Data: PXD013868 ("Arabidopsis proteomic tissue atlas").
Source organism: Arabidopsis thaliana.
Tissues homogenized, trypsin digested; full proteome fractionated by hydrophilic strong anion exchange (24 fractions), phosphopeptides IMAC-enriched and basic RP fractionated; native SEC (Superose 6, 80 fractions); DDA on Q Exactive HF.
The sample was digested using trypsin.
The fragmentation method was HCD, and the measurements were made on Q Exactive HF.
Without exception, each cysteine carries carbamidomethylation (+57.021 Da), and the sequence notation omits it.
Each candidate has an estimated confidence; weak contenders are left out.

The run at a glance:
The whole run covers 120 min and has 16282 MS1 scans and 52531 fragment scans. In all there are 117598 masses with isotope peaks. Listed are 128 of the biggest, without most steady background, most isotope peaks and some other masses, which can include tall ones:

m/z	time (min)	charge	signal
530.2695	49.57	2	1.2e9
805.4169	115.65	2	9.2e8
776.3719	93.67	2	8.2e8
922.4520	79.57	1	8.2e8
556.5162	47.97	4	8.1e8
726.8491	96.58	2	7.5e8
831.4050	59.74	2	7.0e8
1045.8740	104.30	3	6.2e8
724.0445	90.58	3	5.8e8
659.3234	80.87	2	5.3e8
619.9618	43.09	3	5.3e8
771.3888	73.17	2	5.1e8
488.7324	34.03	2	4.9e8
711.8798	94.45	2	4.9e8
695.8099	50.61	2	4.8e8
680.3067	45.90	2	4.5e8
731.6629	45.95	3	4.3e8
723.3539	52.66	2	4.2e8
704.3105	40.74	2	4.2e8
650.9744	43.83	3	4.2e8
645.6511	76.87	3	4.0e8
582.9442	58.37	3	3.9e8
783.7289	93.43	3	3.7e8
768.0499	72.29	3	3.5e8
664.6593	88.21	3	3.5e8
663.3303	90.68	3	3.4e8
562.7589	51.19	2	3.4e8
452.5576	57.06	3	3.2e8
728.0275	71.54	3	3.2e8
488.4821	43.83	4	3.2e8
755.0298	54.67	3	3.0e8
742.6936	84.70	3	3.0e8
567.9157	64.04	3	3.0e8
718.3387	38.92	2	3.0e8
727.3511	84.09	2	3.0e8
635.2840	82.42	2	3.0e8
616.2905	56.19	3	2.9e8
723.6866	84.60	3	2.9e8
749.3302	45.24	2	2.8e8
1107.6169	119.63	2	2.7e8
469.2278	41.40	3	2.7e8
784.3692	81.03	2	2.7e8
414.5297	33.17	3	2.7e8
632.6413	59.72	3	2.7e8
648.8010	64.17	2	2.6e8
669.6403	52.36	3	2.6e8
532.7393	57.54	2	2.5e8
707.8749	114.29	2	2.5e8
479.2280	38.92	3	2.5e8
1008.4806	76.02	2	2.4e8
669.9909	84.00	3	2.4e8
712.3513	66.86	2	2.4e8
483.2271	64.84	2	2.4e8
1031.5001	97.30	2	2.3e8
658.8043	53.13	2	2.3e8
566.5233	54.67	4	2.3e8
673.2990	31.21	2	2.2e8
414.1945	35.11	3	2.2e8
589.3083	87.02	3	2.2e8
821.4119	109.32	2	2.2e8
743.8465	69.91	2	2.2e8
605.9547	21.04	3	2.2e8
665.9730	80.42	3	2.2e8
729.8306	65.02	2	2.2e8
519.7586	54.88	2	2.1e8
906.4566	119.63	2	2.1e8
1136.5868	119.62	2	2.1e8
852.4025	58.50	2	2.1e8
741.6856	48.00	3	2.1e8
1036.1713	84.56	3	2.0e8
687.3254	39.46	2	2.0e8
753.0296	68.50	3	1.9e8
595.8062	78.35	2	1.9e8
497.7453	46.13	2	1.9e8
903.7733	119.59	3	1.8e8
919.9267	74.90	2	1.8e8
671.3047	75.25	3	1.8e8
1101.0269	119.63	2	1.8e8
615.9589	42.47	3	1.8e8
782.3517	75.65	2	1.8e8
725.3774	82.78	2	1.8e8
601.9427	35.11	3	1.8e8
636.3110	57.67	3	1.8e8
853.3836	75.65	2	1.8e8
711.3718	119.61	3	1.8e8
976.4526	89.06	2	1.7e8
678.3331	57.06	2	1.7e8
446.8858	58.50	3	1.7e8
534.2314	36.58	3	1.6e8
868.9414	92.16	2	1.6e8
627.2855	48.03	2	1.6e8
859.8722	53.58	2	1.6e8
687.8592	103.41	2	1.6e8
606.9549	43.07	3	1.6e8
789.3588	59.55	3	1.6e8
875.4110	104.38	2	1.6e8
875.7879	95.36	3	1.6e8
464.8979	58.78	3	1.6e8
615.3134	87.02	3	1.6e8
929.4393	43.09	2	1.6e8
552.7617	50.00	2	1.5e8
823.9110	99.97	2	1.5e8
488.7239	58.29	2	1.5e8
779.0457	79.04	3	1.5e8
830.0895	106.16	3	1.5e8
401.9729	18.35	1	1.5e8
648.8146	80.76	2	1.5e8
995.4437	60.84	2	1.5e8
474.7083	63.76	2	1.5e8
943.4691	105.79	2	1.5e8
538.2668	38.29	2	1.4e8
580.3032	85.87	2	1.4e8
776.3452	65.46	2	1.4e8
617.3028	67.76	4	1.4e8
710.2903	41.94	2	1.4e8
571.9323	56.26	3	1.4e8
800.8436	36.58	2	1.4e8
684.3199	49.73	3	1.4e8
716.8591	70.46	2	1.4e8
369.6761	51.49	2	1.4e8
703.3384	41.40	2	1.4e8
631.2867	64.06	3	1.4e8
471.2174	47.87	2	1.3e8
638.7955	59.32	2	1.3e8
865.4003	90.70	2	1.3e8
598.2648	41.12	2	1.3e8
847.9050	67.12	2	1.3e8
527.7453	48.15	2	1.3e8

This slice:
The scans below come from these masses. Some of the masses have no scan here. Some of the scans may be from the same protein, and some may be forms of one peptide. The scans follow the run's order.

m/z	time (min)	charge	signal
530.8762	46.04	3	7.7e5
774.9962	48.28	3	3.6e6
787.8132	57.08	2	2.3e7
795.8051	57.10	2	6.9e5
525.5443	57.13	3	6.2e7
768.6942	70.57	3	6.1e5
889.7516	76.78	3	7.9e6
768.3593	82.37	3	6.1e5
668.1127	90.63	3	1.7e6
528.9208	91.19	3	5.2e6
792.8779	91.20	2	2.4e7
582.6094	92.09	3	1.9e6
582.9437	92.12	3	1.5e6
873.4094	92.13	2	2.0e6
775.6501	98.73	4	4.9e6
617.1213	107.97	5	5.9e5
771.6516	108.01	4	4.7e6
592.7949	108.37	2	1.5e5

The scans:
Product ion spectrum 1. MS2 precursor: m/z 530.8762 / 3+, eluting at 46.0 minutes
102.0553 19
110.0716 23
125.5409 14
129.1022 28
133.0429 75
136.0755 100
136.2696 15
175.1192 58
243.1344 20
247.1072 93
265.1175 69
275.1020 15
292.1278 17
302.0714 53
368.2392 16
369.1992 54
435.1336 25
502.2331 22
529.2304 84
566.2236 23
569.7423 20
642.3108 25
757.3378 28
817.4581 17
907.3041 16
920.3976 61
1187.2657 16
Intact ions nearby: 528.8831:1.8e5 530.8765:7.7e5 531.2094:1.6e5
Ion assignments: 175.1192 -> y1 +R, 369.1992 -> y3 +GH, 529.2304 -> y4 +C, 265.1175 -> y4²⁺, 642.3108 -> y5 +I, 757.3378 -> y6 +D, 920.3976 -> y7 +Y, 569.7423 -> y9²⁺ +AM[Oxidation], 275.1020 -> b2-H2O, 435.1336 -> b3-H2O, 102.0553 -> a1, 110.0716 -> imm H, 133.0429 -> imm C(cam), 136.0755 -> imm Y
Peptide call: EYCAM[Oxidation]YDICGHR
Estimated probability: 99%

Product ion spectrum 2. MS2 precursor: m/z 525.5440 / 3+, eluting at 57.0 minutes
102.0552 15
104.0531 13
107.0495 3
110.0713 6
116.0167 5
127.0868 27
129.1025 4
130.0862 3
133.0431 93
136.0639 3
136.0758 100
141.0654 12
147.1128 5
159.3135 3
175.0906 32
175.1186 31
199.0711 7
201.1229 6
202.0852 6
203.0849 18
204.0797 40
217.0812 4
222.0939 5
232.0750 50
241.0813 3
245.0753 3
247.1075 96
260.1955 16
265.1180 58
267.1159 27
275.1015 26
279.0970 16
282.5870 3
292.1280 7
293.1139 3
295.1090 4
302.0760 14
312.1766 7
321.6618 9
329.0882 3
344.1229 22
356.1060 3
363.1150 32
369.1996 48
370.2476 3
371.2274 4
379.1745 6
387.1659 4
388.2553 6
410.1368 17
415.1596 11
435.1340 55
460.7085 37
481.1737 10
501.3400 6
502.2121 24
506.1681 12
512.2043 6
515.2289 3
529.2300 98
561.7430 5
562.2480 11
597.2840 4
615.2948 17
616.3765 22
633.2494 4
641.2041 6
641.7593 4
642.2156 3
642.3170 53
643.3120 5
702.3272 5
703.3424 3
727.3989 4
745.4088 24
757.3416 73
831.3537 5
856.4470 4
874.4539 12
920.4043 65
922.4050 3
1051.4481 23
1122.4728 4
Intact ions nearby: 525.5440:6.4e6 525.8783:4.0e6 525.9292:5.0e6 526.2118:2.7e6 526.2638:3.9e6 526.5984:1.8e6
Compared with scan 1, the neutral mass is about 16.00 Da lighter. Shared peaks include scan 1's y1, y3, y4, y4²⁺, y5, y6 and y7. Shifted by that mass, divided by the ion's charge: scan 1's y9²⁺ to 561.7430.
Ion assignments: 175.1186 -> y1 +R, 312.1766 -> y2 +H, 369.1996 -> y3 +G, 529.2300 -> y4 +C, 265.1180 -> y4²⁺, 642.3170 -> y5 +I, 321.6618 -> y5²⁺, 757.3416 -> y6 +D, 379.1745 -> y6²⁺, 920.4043 -> y7 +Y, 460.7085 -> y7²⁺, 1051.4481 -> y8 +M, 1122.4728 -> y9 +A, 561.7430 -> y9²⁺, 641.7593 -> y10²⁺ +C, 293.1139 -> b2 +EY, 512.2043 -> y4-NH3, 633.2494 -> y10-NH3²⁺, 275.1015 -> b2-H2O, 435.1340 -> b3-H2O, 506.1681 -> b4-H2O, 102.0552 -> a1, 175.0906 -> internal AM-CO, 203.0849 -> internal AM, 204.0797 -> internal CA-CO, 232.0750 -> internal CA, 267.1159 -> internal MY-CO, 279.0970 -> internal YD, 295.1090 -> internal MY, 363.1150 -> internal CAM, 410.1368 -> internal MYD, 481.1737 -> internal AMYD, 104.0531 -> imm M, 110.0713 -> imm H, 133.0431 -> imm C(cam), 136.0758 -> imm Y
Peptide call: EYCAMYDICGHR
Estimated probability: 99%
Looks chimeric with: KEEDLSEEDLQLK (3+), giving 147.1128 -> y1, 260.1955 -> y2, 388.2553 -> y3, 501.3400 -> y4, 502.2121 -> b4, 615.2948 -> b5, 702.3272 -> b6, 745.4088 -> y6, 874.4539 -> y7

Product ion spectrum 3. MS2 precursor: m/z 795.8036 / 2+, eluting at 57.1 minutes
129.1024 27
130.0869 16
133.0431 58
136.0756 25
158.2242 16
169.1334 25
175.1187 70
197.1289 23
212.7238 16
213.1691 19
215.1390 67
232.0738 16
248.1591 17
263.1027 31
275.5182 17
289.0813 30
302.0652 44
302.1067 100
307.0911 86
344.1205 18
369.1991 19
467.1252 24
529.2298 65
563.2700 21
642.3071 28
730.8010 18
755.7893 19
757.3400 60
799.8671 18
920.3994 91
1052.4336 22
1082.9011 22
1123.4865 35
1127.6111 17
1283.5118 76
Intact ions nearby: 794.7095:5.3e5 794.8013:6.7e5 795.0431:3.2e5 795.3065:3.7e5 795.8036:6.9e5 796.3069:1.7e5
The same neutral mass as scan 1, in a different charge state, but 11 min later. Shared peaks include scan 1's y1, y3, y4, y5, y6 and y7.
Ion assignments: 175.1187 -> y1 +R, 369.1991 -> y3 +GH, 529.2298 -> y4 +C, 642.3071 -> y5 +I, 757.3400 -> y6 +D, 920.3994 -> y7 +Y, 133.0431 -> imm C(cam), 136.0756 -> imm Y
Peptide call: EYCAM[Oxidation]YDICGHR
Estimated probability: 90%

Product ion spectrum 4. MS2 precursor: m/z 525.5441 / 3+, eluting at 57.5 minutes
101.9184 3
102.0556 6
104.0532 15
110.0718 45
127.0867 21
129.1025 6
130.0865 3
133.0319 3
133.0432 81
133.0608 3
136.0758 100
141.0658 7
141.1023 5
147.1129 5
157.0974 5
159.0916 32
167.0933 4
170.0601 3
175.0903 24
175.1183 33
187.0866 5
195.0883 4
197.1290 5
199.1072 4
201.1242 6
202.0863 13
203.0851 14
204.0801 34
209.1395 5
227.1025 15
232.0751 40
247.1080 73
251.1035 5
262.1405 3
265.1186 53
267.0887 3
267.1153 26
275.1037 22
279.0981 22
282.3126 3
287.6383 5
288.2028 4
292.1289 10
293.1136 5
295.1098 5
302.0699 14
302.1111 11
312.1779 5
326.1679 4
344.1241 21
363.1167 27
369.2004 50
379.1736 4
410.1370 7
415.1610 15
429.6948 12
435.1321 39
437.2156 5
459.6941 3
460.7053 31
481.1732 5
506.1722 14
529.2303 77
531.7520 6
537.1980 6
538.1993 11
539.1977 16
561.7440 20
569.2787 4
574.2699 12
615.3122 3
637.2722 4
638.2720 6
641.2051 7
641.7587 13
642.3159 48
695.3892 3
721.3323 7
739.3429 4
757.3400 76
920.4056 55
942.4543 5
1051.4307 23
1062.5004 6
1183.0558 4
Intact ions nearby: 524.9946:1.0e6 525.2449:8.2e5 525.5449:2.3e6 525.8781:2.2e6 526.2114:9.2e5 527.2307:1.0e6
Same precursor as scan 2. Recurring here: that scan's y4²⁺, y5, y6, y6²⁺, y7, y7²⁺, y9²⁺ and y10²⁺.
Ion assignments: 175.1183 -> y1 +R, 312.1779 -> y2 +H, 369.2004 -> y3 +G, 529.2303 -> y4 +C, 265.1186 -> y4²⁺, 642.3159 -> y5 +I, 757.3400 -> y6 +D, 379.1736 -> y6²⁺, 920.4056 -> y7 +Y, 460.7053 -> y7²⁺, 561.7440 -> y9²⁺ +AM, 641.7587 -> y10²⁺ +C, 293.1136 -> b2 +EY, 275.1037 -> b2-H2O, 435.1321 -> b3-H2O, 506.1722 -> b4-H2O, 102.0556 -> a1, 167.0933 -> internal GH-CO, 175.0903 -> internal AM-CO, 195.0883 -> internal GH, 203.0851 -> internal AM, 204.0801 -> internal CA-CO, 232.0751 -> internal CA, 251.1035 -> internal YD-CO, 267.1153 -> internal MY-CO, 279.0981 -> internal YD, 295.1098 -> internal MY, 363.1167 -> internal CAM, 410.1370 -> internal MYD, 481.1732 -> internal AMYD, 104.0532 -> imm M, 110.0718 -> imm H, 133.0432 -> imm C(cam), 136.0758 -> imm Y
Peptide call: EYCAMYDICGHR
Estimated probability: 99%

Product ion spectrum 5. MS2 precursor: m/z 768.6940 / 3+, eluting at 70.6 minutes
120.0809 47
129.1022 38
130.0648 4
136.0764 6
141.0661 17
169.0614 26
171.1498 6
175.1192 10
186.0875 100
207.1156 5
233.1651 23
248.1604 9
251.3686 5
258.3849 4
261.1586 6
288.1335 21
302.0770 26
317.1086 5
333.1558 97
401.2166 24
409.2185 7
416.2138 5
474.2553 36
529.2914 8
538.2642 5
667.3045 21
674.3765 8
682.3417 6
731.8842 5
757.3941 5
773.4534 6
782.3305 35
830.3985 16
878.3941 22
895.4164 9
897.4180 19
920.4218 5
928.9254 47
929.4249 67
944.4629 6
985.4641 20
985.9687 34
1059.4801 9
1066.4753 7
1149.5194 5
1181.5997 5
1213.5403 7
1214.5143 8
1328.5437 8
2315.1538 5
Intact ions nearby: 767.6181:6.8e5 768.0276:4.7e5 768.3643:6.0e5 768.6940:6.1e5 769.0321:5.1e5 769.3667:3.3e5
Ion assignments: 175.1192 -> y1 +R, 409.2185 -> y3 +YA, 538.2642 -> y4 +E, 667.3045 -> y5 +E, 782.3305 -> y6 +D, 895.4164 -> y7 +L, 1066.4753 -> y9 +GN, 1328.5437 -> y11 +DM[Oxidation], 878.3941 -> y15²⁺, 928.9254 -> y16²⁺ +T, 985.4641 -> y17²⁺ +I, 186.0875 -> b2 +AN, 333.1558 -> b3 +F, 1149.5194 -> y10-CH4SO, 169.0614 -> b2-NH3, 233.1651 -> internal FI-CO, 261.1586 -> internal FI, 416.2138 -> internal TGEK, 120.0809 -> imm F, 136.0764 -> imm Y, 929.4249 -> y16²⁺ 13C, 985.9687 -> y17²⁺ 13C
Peptide call: ANFITGEKLDM[Oxidation]GNLDEEYAR via the M+2 peak
Estimated probability: 99%

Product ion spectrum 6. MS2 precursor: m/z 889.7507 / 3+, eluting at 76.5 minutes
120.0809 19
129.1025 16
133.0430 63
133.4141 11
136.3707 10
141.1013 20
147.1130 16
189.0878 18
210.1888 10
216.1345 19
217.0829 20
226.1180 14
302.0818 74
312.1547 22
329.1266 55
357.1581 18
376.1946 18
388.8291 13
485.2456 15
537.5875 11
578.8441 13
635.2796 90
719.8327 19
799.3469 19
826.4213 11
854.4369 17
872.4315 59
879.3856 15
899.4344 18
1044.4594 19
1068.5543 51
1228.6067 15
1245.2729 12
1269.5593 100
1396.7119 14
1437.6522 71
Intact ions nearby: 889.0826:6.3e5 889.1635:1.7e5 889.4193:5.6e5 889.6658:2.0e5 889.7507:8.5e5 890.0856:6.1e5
Ion assignments: 147.1130 -> y1 +K, 1044.4594 -> y8, 1269.5593 -> y10 +PQ, 635.2796 -> y10²⁺, 1437.6522 -> y12 +PA, 799.3469 -> y13²⁺ +C, 217.0829 -> b2 +DT, 872.4315 -> b8, 485.2456 -> b9²⁺ +P, 1068.5543 -> b10 +V, 1228.6067 -> b11 +C, 129.1025 -> y1-H2O, 312.1547 -> b3-H2O, 854.4369 -> b8-H2O, 189.0878 -> a2, 216.1345 -> internal SK, 226.1180 -> internal PQ, 329.1266 -> internal CPA, 357.1581 -> internal PVC, 120.0809 -> imm F, 133.0430 -> imm C(cam)
Peptide call: DTISKPTEPVCPAPQEDDYDFLK via the M+2 peak
Estimated probability: 90%

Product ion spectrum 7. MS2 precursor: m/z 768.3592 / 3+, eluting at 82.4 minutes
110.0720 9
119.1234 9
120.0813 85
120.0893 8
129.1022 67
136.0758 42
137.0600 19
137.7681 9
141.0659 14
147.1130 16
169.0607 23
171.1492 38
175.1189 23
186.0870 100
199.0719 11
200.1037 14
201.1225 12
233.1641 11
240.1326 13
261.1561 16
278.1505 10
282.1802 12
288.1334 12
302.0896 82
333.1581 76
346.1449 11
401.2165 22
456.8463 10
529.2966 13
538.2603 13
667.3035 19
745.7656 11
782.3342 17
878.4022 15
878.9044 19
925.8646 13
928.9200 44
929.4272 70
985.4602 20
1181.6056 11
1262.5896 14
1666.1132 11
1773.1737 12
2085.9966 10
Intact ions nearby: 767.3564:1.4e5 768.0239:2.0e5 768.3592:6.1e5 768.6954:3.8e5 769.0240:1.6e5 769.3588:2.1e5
Ion assignments: 175.1189 -> y1 +R, 538.2603 -> y4 +EYA, 667.3035 -> y5 +E, 782.3342 -> y6 +D, 878.4022 -> y15²⁺, 928.9200 -> y16²⁺ +T, 985.4602 -> y17²⁺ +I, 186.0870 -> b2 +AN, 333.1581 -> b3 +F, 169.0607 -> b2-NH3, 120.0813 -> imm F, 136.0758 -> imm Y, 878.9044 -> y15²⁺ 13C, 929.4272 -> y16²⁺ 13C
Peptide call: ANFITGEKLDM[Oxidation]GNLDEEYAR via the M+1 peak
Estimated probability: 90%

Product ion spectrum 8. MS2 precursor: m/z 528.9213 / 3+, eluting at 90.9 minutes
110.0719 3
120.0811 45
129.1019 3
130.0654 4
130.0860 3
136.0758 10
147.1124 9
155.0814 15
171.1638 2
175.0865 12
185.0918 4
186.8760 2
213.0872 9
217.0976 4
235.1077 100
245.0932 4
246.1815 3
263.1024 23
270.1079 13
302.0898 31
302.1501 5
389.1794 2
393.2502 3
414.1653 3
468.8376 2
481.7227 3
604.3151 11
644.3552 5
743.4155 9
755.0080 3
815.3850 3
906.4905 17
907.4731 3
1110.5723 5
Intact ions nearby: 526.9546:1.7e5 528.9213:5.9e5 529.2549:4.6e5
Ion assignments: 147.1124 -> y1 +K, 246.1815 -> y2 +V, 393.2502 -> y3 +F, 644.3552 -> y5 +NH, 743.4155 -> y6 +V, 906.4905 -> y7 +Y, 1110.5723 -> y9 +GF, 604.3151 -> y10²⁺ +P, 263.1024 -> b2 +DF, 129.1019 -> y1-H2O, 130.0860 -> y1-NH3, 245.0932 -> b2-H2O, 235.1077 -> a2, 155.0814 -> internal PG, 185.0918 -> internal DP-CO, 213.0872 -> internal DP, 270.1079 -> internal DPG, 302.1501 -> internal PGF, 110.0719 -> imm H, 120.0811 -> imm F, 136.0758 -> imm Y
Peptide call: DFDPGFYVNHFVK
Estimated probability: 99%

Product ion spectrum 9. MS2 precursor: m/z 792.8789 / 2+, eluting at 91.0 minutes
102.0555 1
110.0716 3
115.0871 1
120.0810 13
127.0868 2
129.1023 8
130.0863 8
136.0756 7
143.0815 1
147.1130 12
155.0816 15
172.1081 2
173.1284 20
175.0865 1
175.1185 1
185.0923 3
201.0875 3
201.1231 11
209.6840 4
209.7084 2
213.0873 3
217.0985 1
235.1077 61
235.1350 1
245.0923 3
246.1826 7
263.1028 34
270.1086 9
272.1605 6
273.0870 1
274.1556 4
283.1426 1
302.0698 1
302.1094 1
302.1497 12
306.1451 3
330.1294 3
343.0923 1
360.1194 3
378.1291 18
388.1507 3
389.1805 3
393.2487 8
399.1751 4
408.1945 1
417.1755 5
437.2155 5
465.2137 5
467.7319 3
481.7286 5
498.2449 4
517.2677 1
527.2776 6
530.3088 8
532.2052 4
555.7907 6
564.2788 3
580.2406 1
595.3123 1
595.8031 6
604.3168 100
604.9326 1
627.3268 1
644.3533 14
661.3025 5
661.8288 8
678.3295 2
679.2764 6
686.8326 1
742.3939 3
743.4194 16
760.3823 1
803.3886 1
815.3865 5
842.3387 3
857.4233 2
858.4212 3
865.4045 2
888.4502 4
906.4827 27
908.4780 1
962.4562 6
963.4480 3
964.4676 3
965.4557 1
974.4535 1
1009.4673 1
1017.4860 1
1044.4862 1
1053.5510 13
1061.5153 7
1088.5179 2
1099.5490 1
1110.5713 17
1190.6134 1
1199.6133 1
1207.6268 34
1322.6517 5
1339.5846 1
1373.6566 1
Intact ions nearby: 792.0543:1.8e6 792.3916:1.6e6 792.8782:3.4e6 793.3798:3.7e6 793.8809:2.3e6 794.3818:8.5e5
The same neutral mass as scan 8, in a different charge state and at about the same time. Recurring here: that scan's y1, y2, y3, y5, y6, y7, y9 and y10²⁺.
Ion assignments: 147.1130 -> y1 +K, 246.1826 -> y2 +V, 393.2487 -> y3 +F, 530.3088 -> y4 +H, 644.3533 -> y5 +N, 743.4194 -> y6 +V, 906.4827 -> y7 +Y, 1053.5510 -> y8 +F, 527.2776 -> y8²⁺, 1110.5713 -> y9 +G, 555.7907 -> y9²⁺, 1207.6268 -> y10 +P, 604.3168 -> y10²⁺, 1322.6517 -> y11 +D, 661.8288 -> y11²⁺, 263.1028 -> b2 +DF, 378.1291 -> b3 +D, 532.2052 -> b5 +PG, 679.2764 -> b6 +F, 842.3387 -> b7 +Y, 1339.5846 -> b11, 129.1023 -> y1-H2O, 130.0863 -> y1-NH3, 627.3268 -> y5-NH3, 1190.6134 -> y10-NH3, 595.8031 -> y10-NH3²⁺, 245.0923 -> b2-H2O, 360.1194 -> b3-H2O, 235.1077 -> a2, 127.0868 -> internal PG-CO, 155.0816 -> internal PG, 185.0923 -> internal DP-CO, 213.0873 -> internal DP, 270.1086 -> internal DPG, 302.1497 -> internal PGF, 399.1751 -> internal NHF, 417.1755 -> internal FDPG, 465.2137 -> internal PGFY, 498.2449 -> internal VNHF, 564.2788 -> internal PGFYV, 678.3295 -> internal PGFYVN, 110.0716 -> imm H, 120.0810 -> imm F, 136.0756 -> imm Y
Peptide call: DFDPGFYVNHFVK
Estimated probability: 99%
Looks chimeric with: SLAAEEAVEFEVEIDNNNRPK (3+), giving 201.1231 -> b2, 272.1605 -> b3, 742.3939 -> y6, 857.4233 -> y7, 1099.5490 -> y9

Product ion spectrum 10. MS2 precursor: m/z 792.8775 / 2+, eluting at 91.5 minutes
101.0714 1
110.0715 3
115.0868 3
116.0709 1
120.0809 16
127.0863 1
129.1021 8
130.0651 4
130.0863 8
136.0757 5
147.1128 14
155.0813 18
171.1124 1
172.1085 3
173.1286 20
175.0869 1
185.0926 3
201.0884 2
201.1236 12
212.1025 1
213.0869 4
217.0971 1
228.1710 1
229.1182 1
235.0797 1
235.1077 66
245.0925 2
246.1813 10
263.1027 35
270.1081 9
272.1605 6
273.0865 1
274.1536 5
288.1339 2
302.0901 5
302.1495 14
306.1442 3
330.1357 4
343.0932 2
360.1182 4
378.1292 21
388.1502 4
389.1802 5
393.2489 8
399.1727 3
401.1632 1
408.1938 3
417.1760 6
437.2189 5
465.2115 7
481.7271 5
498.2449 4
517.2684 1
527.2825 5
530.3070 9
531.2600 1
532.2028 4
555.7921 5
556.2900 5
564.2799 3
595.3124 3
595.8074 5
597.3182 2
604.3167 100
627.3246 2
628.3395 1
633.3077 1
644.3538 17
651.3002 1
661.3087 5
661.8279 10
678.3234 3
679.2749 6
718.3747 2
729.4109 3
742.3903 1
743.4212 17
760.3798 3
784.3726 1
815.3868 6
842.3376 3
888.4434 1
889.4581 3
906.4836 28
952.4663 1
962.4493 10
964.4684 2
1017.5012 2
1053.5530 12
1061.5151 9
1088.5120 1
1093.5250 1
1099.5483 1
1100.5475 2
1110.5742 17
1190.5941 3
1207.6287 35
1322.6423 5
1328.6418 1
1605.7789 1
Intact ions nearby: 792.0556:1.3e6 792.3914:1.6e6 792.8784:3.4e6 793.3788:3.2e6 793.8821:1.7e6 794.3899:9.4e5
Same neutral mass as scan 8, at another charge. Recurring here: scan 8's y1, y2, y3, y5, y6, y7, y9 and y10²⁺.
Ion assignments: 147.1128 -> y1 +K, 246.1813 -> y2 +V, 393.2489 -> y3 +F, 530.3070 -> y4 +H, 644.3538 -> y5 +N, 743.4212 -> y6 +V, 906.4836 -> y7 +Y, 1053.5530 -> y8 +F, 527.2825 -> y8²⁺, 1110.5742 -> y9 +G, 555.7921 -> y9²⁺, 1207.6287 -> y10 +P, 604.3167 -> y10²⁺, 1322.6423 -> y11 +D, 661.8279 -> y11²⁺, 263.1027 -> b2 +DF, 378.1292 -> b3 +D, 532.2028 -> b5 +PG, 679.2749 -> b6 +F, 842.3376 -> b7 +Y, 129.1021 -> y1-H2O, 130.0863 -> y1-NH3, 228.1710 -> y2-H2O, 627.3246 -> y5-NH3, 889.4581 -> y7-NH3, 1190.5941 -> y10-NH3, 595.8074 -> y10-NH3²⁺, 245.0925 -> b2-H2O, 360.1182 -> b3-H2O, 235.1077 -> a2, 784.3726 -> parent-NH3²⁺, 127.0863 -> internal PG-CO, 155.0813 -> internal PG, 185.0926 -> internal DP-CO, 213.0869 -> internal DP, 270.1081 -> internal DPG, 302.1495 -> internal PGF, 417.1760 -> internal FDPG, 465.2115 -> internal PGFY, 498.2449 -> internal VNHF, 564.2799 -> internal PGFYV, 678.3234 -> internal PGFYVN, 110.0715 -> imm H, 120.0809 -> imm F, 136.0757 -> imm Y, 556.2900 -> y9²⁺ 13C
Peptide call: DFDPGFYVNHFVK
Estimated probability: 99%

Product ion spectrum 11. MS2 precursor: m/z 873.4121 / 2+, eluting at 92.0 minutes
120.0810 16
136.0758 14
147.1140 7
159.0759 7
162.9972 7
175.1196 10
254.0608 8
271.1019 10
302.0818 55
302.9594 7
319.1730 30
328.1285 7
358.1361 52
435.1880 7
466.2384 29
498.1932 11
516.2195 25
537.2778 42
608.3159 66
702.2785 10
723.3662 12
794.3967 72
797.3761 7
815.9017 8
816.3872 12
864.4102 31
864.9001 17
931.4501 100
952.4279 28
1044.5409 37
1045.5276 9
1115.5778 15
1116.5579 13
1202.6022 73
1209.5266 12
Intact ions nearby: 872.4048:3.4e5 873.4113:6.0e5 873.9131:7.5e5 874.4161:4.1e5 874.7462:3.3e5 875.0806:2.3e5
Ion assignments: 175.1196 -> y1 +R, 319.1730 -> y3 +SG, 466.2384 -> y4 +F, 537.2778 -> y5 +A, 608.3159 -> y6 +A, 794.3967 -> y7 +W, 931.4501 -> y8 +H, 1044.5409 -> y9 +L, 1115.5778 -> y10 +A, 1202.6022 -> y11 +S, 723.3662 -> y13²⁺ +GW, 815.9017 -> y15²⁺ +AN, 358.1361 -> b4, 702.2785 -> b7 +WSA, 952.4279 -> b9 +LH, 159.0759 -> a2, 864.4102 -> parent-H2O²⁺, 864.9001 -> parent-NH3²⁺, 120.0810 -> imm F
Peptide call: DANGWSALHWAAFSGR
Estimated probability: 99%

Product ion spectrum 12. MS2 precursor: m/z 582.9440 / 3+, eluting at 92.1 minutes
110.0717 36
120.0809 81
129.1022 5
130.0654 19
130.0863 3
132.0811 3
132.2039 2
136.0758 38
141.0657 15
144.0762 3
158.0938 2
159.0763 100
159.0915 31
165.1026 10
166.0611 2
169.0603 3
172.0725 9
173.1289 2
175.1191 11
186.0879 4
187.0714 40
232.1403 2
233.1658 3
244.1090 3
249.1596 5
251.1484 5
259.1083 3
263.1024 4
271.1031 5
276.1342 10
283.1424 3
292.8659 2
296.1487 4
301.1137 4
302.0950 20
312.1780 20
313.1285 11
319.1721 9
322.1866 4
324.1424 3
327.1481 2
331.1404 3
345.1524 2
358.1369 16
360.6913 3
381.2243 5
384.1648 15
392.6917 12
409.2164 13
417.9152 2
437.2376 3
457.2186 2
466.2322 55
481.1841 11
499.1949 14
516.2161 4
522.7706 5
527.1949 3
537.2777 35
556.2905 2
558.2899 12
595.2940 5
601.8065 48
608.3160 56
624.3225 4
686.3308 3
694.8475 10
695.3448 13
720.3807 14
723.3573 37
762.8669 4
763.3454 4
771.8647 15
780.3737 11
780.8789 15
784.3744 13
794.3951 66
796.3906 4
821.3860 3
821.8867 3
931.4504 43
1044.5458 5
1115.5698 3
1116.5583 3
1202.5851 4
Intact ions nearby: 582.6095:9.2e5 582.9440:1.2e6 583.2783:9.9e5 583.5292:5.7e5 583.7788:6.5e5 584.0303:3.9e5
Ion assignments: 175.1191 -> y1 +R, 232.1403 -> y2 +G, 319.1721 -> y3 +S, 537.2777 -> y5 +AF, 608.3160 -> y6 +A, 794.3951 -> y7 +W, 931.4504 -> y8 +H, 1044.5458 -> y9 +L, 522.7706 -> y9²⁺, 1115.5698 -> y10 +A, 558.2899 -> y10²⁺, 601.8065 -> y11²⁺ +S, 694.8475 -> y12²⁺ +W, 723.3573 -> y13²⁺ +G, 780.3737 -> y14²⁺ +N, 187.0714 -> b2 +DA, 301.1137 -> b3 +N, 358.1369 -> b4 +G, 158.0938 -> y1-NH3, 296.1487 -> y6-NH3²⁺, 457.2186 -> y8-H2O²⁺, 686.3308 -> y12-NH3²⁺, 771.8647 -> y14-NH3²⁺, 169.0603 -> b2-H2O, 527.1949 -> b5-NH3, 159.0763 -> a2, 144.0762 -> internal NG-CO, 172.0725 -> internal NG, 186.0879 -> internal AN, 244.1090 -> internal GW, 251.1484 -> internal LH, 313.1285 -> internal GWS-H2O, 322.1866 -> internal ALH, 324.1424 -> internal HW, 331.1404 -> internal GWS, 409.2164 -> internal SALH, 110.0717 -> imm H, 120.0809 -> imm F, 159.0915 -> imm W, 695.3448 -> y12²⁺ 13C, 780.8789 -> y14²⁺ 13C
Peptide call: DANGWSALHWAAFSGR via the M+1 peak
Estimated probability: 99%

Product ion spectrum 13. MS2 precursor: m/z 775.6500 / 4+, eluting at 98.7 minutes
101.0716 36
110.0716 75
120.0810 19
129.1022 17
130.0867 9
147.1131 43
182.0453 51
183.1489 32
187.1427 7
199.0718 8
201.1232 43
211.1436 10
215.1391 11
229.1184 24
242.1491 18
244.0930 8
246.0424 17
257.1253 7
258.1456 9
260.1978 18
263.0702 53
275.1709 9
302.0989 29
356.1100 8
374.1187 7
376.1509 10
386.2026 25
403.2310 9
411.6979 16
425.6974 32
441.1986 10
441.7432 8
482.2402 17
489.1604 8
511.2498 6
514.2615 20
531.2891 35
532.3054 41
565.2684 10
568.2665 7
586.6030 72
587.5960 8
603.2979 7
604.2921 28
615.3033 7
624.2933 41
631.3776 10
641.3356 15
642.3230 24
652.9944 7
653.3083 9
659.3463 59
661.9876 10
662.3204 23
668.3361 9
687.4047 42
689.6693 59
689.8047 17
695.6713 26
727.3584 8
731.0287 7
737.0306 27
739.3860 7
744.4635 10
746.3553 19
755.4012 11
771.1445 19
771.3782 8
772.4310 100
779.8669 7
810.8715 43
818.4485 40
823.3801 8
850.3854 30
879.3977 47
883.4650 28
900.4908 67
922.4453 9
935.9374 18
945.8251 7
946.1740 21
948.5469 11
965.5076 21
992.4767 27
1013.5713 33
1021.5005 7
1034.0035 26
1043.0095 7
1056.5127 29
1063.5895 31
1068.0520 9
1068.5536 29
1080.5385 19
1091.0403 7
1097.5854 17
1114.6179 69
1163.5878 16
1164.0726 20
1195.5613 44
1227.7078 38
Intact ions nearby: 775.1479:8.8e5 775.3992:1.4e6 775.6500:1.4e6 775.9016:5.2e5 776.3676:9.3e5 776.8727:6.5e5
Ion assignments: 147.1131 -> y1 +K, 275.1709 -> y2 +Q, 403.2310 -> y3 +Q, 531.2891 -> y4 +Q, 659.3463 -> y5 +Q, 772.4310 -> y6 +L, 900.4908 -> y7 +Q, 1013.5713 -> y8 +L, 1114.6179 -> y9 +T, 1227.7078 -> y10 +I, 1068.0520 -> y18²⁺, 945.8251 -> y24³⁺, 263.0702 -> b2 +DM[Oxidation], 376.1509 -> b3 +L, 850.3854 -> b7, 425.6974 -> b7²⁺, 482.2402 -> b8²⁺ +I, 568.2665 -> b10²⁺ +GD, 689.8047 -> b12²⁺ +QD, 746.3553 -> b13²⁺ +L, 810.8715 -> b14²⁺ +E, 879.3977 -> b15²⁺ +H, 586.6030 -> b15³⁺, 935.9374 -> b16²⁺ +L, 624.2933 -> b16³⁺, 992.4767 -> b17²⁺ +I, 661.9876 -> b17³⁺, 1043.0095 -> b18²⁺ +T, 695.6713 -> b18³⁺, 1163.5878 -> b20²⁺ +LQ, 129.1022 -> y1-H2O, 130.0867 -> y1-NH3, 258.1456 -> y2-NH3, 386.2026 -> y3-NH3, 514.2615 -> y4-NH3, 642.3230 -> y5-NH3, 755.4012 -> y6-NH3, 883.4650 -> y7-NH3, 1097.5854 -> y9-NH3, 199.0718 -> b2-CH4SO, 1034.0035 -> b18-H2O²⁺, 1091.0403 -> b19-NH3²⁺, 187.1427 -> internal IT-CO, 201.1232 -> internal LS, 215.1391 -> internal IT, 229.1184 -> internal DL, 242.1491 -> internal LQ, 244.0930 -> internal DQ, 257.1253 -> internal QQ, 101.0716 -> imm Q, 110.0716 -> imm H, 662.3204 -> b17³⁺ 13C, 1068.5536 -> y18²⁺ 13C
Peptide call: DM[Oxidation]LSHLHIGDQDLEHLITLQLQQQQK via the M+2 peak
Estimated probability: 99%

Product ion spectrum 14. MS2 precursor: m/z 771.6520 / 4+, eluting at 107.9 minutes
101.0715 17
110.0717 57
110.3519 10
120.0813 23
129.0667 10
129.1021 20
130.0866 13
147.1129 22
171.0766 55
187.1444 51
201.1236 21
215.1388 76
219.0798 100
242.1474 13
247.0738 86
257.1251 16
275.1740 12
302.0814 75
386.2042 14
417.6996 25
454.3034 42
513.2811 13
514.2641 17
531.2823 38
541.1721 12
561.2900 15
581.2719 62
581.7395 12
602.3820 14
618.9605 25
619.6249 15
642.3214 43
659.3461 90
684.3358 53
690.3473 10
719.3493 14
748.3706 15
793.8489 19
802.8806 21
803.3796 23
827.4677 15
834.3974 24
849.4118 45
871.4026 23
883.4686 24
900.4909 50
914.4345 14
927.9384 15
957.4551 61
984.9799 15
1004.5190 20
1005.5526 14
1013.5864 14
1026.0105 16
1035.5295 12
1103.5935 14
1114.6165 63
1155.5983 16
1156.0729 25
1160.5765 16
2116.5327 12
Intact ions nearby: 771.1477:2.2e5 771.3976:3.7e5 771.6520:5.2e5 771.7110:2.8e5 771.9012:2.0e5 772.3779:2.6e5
Ion assignments: 147.1129 -> y1 +K, 275.1740 -> y2 +Q, 531.2823 -> y4 +QQ, 659.3461 -> y5 +Q, 900.4909 -> y7 +QL, 1013.5864 -> y8 +L, 1114.6165 -> y9 +T, 247.0738 -> b2 +DM, 834.3974 -> b7, 417.6996 -> b7²⁺, 802.8806 -> b14²⁺, 871.4026 -> b15²⁺ +H, 581.2719 -> b15³⁺, 927.9384 -> b16²⁺ +L, 618.9605 -> b16³⁺, 690.3473 -> b18³⁺ +IT, 1155.5983 -> b20²⁺ +LQ, 129.1021 -> y1-H2O, 130.0866 -> y1-NH3, 386.2042 -> y3-NH3, 513.2811 -> y4-H2O, 514.2641 -> y4-NH3, 642.3214 -> y5-NH3, 883.4686 -> y7-NH3, 1026.0105 -> b18-H2O²⁺, 219.0798 -> a2, 187.1444 -> internal IT-CO, 201.1236 -> internal LS, 215.1388 -> internal IT, 257.1251 -> internal QQ, 101.0715 -> imm Q, 110.0717 -> imm H, 803.3796 -> b14²⁺ 13C
Peptide call: DMLSHLHIGDQDLEHLITLQLQQQQK via the M+2 peak
Estimated probability: 99%

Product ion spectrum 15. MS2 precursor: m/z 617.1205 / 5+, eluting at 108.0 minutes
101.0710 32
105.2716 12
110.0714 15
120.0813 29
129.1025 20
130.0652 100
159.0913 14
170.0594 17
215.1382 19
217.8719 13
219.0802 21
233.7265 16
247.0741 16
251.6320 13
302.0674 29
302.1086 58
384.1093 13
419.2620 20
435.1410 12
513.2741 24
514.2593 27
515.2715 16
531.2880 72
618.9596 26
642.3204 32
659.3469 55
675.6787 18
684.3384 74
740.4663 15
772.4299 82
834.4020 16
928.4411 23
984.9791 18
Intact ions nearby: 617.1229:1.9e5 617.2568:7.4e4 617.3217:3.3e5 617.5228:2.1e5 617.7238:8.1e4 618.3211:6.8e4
Ion assignments: 531.2880 -> y4, 659.3469 -> y5 +Q, 772.4299 -> y6 +L, 247.0741 -> b2 +DM, 618.9596 -> b16³⁺, 129.1025 -> y1-H2O, 513.2741 -> y4-H2O, 514.2593 -> y4-NH3, 642.3204 -> y5-NH3, 219.0802 -> a2, 101.0710 -> imm Q, 110.0714 -> imm H
Peptide call: DMLSHLHIGDQDLEHLITLQLQQQQK
Estimated probability: 60%

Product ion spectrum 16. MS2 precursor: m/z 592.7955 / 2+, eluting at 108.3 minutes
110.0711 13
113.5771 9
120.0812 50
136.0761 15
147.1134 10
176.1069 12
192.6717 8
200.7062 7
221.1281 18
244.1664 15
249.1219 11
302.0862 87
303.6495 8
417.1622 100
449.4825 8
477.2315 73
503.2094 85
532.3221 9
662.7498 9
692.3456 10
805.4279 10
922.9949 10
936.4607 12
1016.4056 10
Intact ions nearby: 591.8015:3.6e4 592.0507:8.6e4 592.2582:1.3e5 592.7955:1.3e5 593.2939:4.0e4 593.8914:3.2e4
Ion assignments: 147.1134 -> y1 +K, 244.1664 -> y2 +P, 692.3456 -> y5 +DFW, 805.4279 -> y6 +I, 936.4607 -> y7 +M, 249.1219 -> b2 +FT, 221.1281 -> a2, 120.0812 -> imm F
Peptide call: FTMIDFWPK
Estimated probability: 99%

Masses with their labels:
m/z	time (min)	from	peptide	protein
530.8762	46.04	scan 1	EYCAM[Oxidation]YDICGHR	ATNPC1-2
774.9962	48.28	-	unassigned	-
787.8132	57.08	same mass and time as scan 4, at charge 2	EYCAMYDICGHR	ATNPC1-2
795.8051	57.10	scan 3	EYCAM[Oxidation]YDICGHR	ATNPC1-2
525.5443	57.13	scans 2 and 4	EYCAMYDICGHR	ATNPC1-2
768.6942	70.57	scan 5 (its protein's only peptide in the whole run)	ANFITGEKLDM[Oxidation]GNLDEEYAR via the M+2 peak	At1g53460/T3F20_21 (Q9LPG2) (rests on one peptide)
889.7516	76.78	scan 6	DTISKPTEPVCPAPQEDDYDFLK via the M+2 peak	CAMTA2
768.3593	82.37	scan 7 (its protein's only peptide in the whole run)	ANFITGEKLDM[Oxidation]GNLDEEYAR via the M+1 peak	At1g53460/T3F20_21 (Q9LPG2) (rests on one peptide)
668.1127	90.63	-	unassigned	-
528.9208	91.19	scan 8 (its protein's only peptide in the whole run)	DFDPGFYVNHFVK	At4g29120 (rests on one peptide)
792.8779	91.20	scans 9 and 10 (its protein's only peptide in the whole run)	DFDPGFYVNHFVK	At4g29120 (rests on one peptide)
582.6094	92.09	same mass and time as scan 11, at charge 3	DANGWSALHWAAFSGR	CAMTA2 (or a close relative)
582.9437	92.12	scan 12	DANGWSALHWAAFSGR via the M+1 peak	CAMTA2 (or a close relative)
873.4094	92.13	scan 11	DANGWSALHWAAFSGR	CAMTA2 (or a close relative)
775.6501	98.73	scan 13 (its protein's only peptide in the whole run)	DM[Oxidation]LSHLHIGDQDLEHLITLQLQQQQK via the M+2 peak	GYF domain-containing protein (F4HSW8) (rests on one peptide)
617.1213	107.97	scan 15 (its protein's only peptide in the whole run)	DMLSHLHIGDQDLEHLITLQLQQQQK (uncertain)	GYF domain-containing protein (F4HSW8), if the peptide is right (rests on one peptide)
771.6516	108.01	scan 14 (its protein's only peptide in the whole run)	DMLSHLHIGDQDLEHLITLQLQQQQK via the M+2 peak	GYF domain-containing protein (F4HSW8) (rests on one peptide)
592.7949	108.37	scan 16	FTMIDFWPK	CAMTA2

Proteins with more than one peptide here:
- Scans 6, 11, 12 and 16: 3 peptides of Calmodulin-binding transcription activator 2 (CAMTA2, Q6NPP4). These scans cover residues 460-468, 692-707 and 943-965 of its 1050 residues. 1 of the peptides could also come from a close relative.